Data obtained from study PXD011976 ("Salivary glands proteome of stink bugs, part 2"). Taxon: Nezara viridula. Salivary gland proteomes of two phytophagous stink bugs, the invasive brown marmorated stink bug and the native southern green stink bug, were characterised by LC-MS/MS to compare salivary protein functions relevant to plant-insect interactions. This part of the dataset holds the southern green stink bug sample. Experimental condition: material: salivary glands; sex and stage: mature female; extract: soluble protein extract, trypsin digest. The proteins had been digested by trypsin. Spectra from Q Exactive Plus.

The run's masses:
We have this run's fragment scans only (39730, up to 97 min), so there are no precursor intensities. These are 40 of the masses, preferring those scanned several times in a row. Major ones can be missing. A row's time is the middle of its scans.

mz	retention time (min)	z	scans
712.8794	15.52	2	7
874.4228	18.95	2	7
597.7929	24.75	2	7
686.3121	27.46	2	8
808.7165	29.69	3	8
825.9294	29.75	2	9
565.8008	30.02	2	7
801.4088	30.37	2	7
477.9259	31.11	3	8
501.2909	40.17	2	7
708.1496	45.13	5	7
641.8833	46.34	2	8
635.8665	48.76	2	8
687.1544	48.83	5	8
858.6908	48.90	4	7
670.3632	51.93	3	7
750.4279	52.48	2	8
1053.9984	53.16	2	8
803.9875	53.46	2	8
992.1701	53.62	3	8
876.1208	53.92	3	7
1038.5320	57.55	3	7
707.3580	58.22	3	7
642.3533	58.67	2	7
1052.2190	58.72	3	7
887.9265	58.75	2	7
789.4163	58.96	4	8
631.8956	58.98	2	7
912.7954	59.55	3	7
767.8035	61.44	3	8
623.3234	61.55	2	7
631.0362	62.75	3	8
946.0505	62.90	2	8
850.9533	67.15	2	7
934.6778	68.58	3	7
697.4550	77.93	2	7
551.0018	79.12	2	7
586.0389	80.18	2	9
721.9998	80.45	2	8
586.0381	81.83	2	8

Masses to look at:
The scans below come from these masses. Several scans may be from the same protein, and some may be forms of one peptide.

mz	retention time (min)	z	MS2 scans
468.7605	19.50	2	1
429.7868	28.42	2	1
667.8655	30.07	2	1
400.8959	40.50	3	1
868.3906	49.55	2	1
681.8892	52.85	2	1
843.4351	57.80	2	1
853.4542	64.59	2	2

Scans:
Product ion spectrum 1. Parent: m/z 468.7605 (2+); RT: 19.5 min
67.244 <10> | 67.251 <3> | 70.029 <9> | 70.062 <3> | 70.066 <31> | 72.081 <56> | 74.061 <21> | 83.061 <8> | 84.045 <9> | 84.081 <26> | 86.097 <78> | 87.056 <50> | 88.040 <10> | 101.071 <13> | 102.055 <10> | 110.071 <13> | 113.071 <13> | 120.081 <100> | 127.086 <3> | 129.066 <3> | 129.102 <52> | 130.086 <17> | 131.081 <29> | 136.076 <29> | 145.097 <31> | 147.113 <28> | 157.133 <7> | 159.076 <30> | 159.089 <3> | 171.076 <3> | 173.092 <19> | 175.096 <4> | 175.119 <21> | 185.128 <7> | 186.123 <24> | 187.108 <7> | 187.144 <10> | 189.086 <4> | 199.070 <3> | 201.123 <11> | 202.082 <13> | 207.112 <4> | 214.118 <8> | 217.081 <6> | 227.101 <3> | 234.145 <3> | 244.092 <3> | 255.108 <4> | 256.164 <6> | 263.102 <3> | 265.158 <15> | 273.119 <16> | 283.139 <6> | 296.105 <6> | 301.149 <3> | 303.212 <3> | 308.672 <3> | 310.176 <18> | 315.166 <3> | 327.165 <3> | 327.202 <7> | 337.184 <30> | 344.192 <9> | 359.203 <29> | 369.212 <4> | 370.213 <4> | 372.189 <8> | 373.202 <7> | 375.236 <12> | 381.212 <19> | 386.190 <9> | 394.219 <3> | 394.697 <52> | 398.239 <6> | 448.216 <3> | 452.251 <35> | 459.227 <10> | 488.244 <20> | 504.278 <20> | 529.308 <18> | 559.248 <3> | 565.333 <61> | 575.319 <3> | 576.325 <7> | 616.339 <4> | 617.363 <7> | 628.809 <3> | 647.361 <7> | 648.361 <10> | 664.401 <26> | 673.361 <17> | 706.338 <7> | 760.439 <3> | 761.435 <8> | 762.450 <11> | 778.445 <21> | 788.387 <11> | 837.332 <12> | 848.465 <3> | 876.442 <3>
Annotation: imm L/I at 86.10, y5 at 565.33, imm V at 72.08, y1-H2O at 129.10, imm N at 87.06, y4 at 452.25, b2 at 159.08, a2 at 131.08, imm Y at 136.08, y1 at 147.11, imm K-NH3 at 84.08, y6 at 664.40, y7 at 778.45, y3 at 381.21, y2 at 310.18, y1-NH3 at 130.09, b3 at 273.12, a4 at 344.19, b4 at 372.19, NVI internal at 327.20, IAA internal at 256.16, SNV-H2O internal at 283.14, NVIA internal at 398.24, b3-H2O at 255.11, SNV internal at 301.15
Top hit: ASNVIAAYK
Confidence: confident, 99%
From: Uncharacterized protein (NEZAVI_LOCUS506, A0A9P0DW39)

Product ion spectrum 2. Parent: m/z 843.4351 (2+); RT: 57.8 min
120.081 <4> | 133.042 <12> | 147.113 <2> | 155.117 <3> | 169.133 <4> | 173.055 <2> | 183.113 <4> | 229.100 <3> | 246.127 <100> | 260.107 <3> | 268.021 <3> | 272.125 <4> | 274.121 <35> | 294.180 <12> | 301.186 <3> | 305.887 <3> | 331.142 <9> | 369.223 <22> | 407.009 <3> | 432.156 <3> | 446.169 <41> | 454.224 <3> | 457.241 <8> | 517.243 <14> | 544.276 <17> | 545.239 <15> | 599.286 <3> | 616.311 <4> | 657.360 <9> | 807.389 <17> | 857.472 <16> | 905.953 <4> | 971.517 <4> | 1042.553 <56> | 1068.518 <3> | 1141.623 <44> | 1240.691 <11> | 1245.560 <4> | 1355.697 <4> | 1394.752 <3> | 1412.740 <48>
Annotation: a2 at 246.13, y9 at 1042.55, y13 at 1412.74, y10 at 1141.62, b4 at 446.17, b2 at 274.12, y4 at 544.28, y7 at 857.47, b5 at 545.24, a5 at 517.24, a1 at 133.04, y2 at 294.18, y11 at 1240.69, b3 at 331.14, y5 at 657.36, y3 at 457.24, imm F at 120.08, GDV internal at 272.13, GD internal at 173.06, y1 at 147.11
Top hit: C(cam)IGDVVGQSLLSYFK
Confidence: confident, 99%
From: Uncharacterized protein (NEZAVI_LOCUS506, A0A9P0DW39)

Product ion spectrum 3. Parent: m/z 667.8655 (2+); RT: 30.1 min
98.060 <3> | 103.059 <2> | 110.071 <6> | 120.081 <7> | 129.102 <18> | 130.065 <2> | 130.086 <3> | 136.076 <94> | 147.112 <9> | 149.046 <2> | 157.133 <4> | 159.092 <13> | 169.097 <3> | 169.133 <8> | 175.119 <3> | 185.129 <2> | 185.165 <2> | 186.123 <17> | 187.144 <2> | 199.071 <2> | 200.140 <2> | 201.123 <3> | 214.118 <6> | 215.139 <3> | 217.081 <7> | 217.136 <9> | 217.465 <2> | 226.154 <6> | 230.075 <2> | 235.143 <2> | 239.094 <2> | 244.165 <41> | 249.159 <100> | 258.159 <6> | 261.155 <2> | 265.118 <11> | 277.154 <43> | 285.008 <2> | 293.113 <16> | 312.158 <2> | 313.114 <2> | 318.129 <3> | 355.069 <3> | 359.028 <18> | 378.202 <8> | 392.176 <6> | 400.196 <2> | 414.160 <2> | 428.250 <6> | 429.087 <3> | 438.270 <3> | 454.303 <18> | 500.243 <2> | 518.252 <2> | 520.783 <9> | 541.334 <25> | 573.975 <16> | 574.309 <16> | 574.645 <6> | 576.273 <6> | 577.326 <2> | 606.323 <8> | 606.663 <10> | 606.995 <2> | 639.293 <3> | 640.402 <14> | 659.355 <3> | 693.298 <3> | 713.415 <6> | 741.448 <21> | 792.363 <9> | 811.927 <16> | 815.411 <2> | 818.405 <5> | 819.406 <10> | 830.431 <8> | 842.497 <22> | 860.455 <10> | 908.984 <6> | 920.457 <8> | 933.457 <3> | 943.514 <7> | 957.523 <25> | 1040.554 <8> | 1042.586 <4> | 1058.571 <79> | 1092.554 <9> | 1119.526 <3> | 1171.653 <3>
Annotation: a2 at 249.16, imm Y at 136.08, y10 at 1058.57, b2 at 277.15, y2 at 244.17, y5 at 541.33, y9 at 957.52, y8 at 842.50, y7 at 741.45, y1-H2O at 129.10, y4 at 454.30, y6 at 640.40, y10-H2O^2 at 520.78, y1 at 147.11, b3 at 378.20, y10-H2O at 1040.55, TD internal at 217.08, y2-H2O at 226.15, y1-NH3 at 130.09, TDT internal at 318.13, y11 at 1171.65, LT internal at 215.14, parent-NH3^2 at 659.36, TV internal at 201.12, y11-H2O^2 at 577.33, TD-H2O internal at 199.07, LT-CO internal at 187.14
Top hit: YLTDTTVSPLPK
Confidence: confident, 99%
From: Uncharacterized protein (NEZAVI_LOCUS506, A0A9P0DW39)

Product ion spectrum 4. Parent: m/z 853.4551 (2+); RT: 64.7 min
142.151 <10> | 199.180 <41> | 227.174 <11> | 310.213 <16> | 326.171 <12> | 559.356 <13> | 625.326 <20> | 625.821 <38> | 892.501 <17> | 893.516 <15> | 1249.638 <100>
Annotation: y10 at 1249.64, a2 at 199.18, y10^2 at 625.33, y7 at 892.50, b3-H2O at 310.21, y5 at 559.36, b2 at 227.17
Top hit: LLTEPMEFWTGLLR
Confidence: fairly confident, 90%
From: Uncharacterized protein (NEZAVI_LOCUS506, A0A9P0DW39)

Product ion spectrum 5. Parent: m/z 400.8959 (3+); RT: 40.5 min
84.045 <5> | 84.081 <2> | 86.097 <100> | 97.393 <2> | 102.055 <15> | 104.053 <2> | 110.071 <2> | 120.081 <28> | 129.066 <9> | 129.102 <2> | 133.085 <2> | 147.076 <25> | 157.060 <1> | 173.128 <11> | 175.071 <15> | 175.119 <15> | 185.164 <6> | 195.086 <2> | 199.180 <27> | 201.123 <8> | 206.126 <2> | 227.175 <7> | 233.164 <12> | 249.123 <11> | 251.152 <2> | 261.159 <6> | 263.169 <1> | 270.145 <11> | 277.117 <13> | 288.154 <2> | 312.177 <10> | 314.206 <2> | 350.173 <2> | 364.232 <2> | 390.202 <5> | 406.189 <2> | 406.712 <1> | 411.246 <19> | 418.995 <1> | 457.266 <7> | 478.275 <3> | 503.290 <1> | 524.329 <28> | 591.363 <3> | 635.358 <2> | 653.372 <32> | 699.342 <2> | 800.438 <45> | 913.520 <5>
Annotation: imm L/I at 86.10, y6 at 800.44, y5 at 653.37, y4 at 524.33, imm F at 120.08, LI-CO internal at 199.18, a2 at 147.08, y3 at 411.25, imm E at 102.06, b2 at 175.07, y1 at 175.12, FE internal at 277.12, IF-CO internal at 233.16, SL-CO internal at 173.13, FE-CO internal at 249.12, b3-H2O at 270.15, y2 at 312.18, SL internal at 201.12, LI internal at 227.18, y7^2 at 457.27, IF internal at 261.16, imm E-H2O at 84.05, IFE internal at 390.20, y7 at 913.52, SLI internal at 314.21, imm H at 110.07, y3^2 at 206.13, b3 at 288.15, y5-H2O at 635.36, b2-H2O at 157.06
Top hit: SSLIFEIVHR
Confidence: confident, 99%
From: Uncharacterized protein (NEZAVI_LOCUS506, A0A9P0DW39)

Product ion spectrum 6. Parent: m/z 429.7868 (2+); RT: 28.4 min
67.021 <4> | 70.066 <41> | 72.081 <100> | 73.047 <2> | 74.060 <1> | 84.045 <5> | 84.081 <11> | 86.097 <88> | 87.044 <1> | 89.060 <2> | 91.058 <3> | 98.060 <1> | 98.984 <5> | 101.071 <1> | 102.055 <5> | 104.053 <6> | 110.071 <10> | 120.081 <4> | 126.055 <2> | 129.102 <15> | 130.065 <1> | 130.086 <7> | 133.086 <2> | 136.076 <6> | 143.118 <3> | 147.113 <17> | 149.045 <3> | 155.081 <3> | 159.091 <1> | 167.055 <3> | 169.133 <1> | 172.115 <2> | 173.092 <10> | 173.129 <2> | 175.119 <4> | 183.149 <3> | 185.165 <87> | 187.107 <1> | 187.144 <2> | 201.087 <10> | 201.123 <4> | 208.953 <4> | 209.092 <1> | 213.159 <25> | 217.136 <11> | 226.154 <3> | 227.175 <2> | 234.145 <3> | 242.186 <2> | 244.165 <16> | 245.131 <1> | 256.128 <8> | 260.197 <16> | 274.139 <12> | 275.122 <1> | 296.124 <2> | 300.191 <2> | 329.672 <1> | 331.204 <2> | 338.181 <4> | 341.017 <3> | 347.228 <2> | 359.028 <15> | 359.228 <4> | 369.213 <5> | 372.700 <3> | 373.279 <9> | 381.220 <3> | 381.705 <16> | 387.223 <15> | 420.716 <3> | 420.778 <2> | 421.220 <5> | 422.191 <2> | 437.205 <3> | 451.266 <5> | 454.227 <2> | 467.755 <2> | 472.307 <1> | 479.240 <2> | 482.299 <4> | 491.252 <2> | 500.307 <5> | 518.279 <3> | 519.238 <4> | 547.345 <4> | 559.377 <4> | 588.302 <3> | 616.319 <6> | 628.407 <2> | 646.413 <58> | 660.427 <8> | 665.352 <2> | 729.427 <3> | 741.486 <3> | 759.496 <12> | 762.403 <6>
Annotation: imm V at 72.08, imm L/I at 86.10, a2 at 185.17, y6 at 646.41, b2 at 213.16, y1 at 147.11, y2 at 260.20, b4 at 387.22, y1-H2O at 129.10, y7 at 759.50, SSV internal at 274.14, imm K-NH3 at 84.08, y3 at 373.28, SSV-H2O internal at 256.13, y1-NH3 at 130.09, b4-H2O at 369.21, LS internal at 201.12, y5 at 559.38, a4 at 359.23, y7-H2O at 741.49, y6-H2O at 628.41, IL internal at 227.18, LS-CO internal at 173.13, parent-H2O^2 at 420.78, y2-H2O at 242.19, b3 at 300.19, SV internal at 187.11
Top hit: VLSSVILK
Confidence: confident, 99%
From: Uncharacterized protein (NEZAVI_LOCUS506, A0A9P0DW39)

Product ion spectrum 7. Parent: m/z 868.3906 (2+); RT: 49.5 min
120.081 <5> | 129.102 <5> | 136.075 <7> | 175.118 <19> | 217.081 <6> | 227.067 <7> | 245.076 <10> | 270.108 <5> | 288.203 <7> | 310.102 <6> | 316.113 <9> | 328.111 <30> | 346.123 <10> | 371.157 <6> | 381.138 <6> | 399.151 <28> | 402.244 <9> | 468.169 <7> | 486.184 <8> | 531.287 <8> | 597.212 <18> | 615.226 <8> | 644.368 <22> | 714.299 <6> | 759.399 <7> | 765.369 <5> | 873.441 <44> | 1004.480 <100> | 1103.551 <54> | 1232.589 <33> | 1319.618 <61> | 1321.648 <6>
Annotation: y8 at 1004.48, y11 at 1319.62, y9 at 1103.55, y7 at 873.44, y10 at 1232.59, b3-H2O at 328.11, b4-H2O at 399.15, y5 at 644.37, y1 at 175.12, b3 at 346.12, b2 at 245.08, y3 at 402.24, y4 at 531.29, b6-H2O at 615.23, b5-H2O at 486.18, y6 at 759.40, y2 at 288.20, b2-H2O at 227.07, b7-H2O at 714.30, a2 at 217.08
Top hit: EDTASEVMNDLENLR
Confidence: confident, 99%
From: Uncharacterized protein (NEZAVI_LOCUS506, A0A9P0DW39)

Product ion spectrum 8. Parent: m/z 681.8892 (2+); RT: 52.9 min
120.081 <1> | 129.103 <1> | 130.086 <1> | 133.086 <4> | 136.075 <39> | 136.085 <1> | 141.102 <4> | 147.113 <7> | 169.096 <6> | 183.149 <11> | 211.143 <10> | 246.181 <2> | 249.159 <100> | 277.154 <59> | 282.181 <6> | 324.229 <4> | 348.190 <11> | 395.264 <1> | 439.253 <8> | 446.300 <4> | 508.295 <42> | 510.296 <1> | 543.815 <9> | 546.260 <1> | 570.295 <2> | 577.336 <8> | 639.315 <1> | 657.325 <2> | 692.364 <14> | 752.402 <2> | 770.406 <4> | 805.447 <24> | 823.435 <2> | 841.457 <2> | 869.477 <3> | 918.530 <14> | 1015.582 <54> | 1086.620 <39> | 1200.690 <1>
Annotation: a2 at 249.16, b2 at 277.15, y9 at 1015.58, y9^2 at 508.30, imm Y at 136.08, y10 at 1086.62, y7 at 805.45, y8 at 918.53, y6 at 692.36, b3 at 348.19, PL-CO internal at 183.15, PL internal at 211.14, y10^2 at 543.82, PLLD internal at 439.25, y5 at 577.34, y1 at 147.11, AP internal at 169.10, IAP internal at 282.18, AP-CO internal at 141.10, y4 at 446.30, PLL internal at 324.23, PLLDMS internal at 657.33, y2 at 246.18, PLLDM internal at 570.30, y1-NH3 at 130.09, y1-H2O at 129.10, IAPL internal at 395.26
Top hit: YIAPLLDMSLVK
Confidence: confident, 99%
From: Uncharacterized protein (NEZAVI_LOCUS506, A0A9P0DW39)

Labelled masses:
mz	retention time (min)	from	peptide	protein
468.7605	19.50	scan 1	ASNVIAAYK	Uncharacterized protein (A0A9P0DW39)
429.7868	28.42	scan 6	VLSSVILK	Uncharacterized protein (A0A9P0DW39)
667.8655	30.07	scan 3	YLTDTTVSPLPK	Uncharacterized protein (A0A9P0DW39)
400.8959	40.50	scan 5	SSLIFEIVHR	Uncharacterized protein (A0A9P0DW39)
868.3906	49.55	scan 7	EDTASEVMNDLENLR	Uncharacterized protein (A0A9P0DW39)
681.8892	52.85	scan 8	YIAPLLDMSLVK	Uncharacterized protein (A0A9P0DW39)
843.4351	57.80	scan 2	C(cam)IGDVVGQSLLSYFK	Uncharacterized protein (A0A9P0DW39)
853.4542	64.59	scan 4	LLTEPMEFWTGLLR	Uncharacterized protein (A0A9P0DW39)

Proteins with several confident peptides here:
- Scans 1, 2, 3, 4, 5, 6, 7 and 8: 8 peptides of Uncharacterized protein (NEZAVI_LOCUS506, A0A9P0DW39). These scans cover residues 313-324, 440-453, 723-730, 734-748, 887-895, 921-930, 933-947 and 976-987 of its 1025 residues.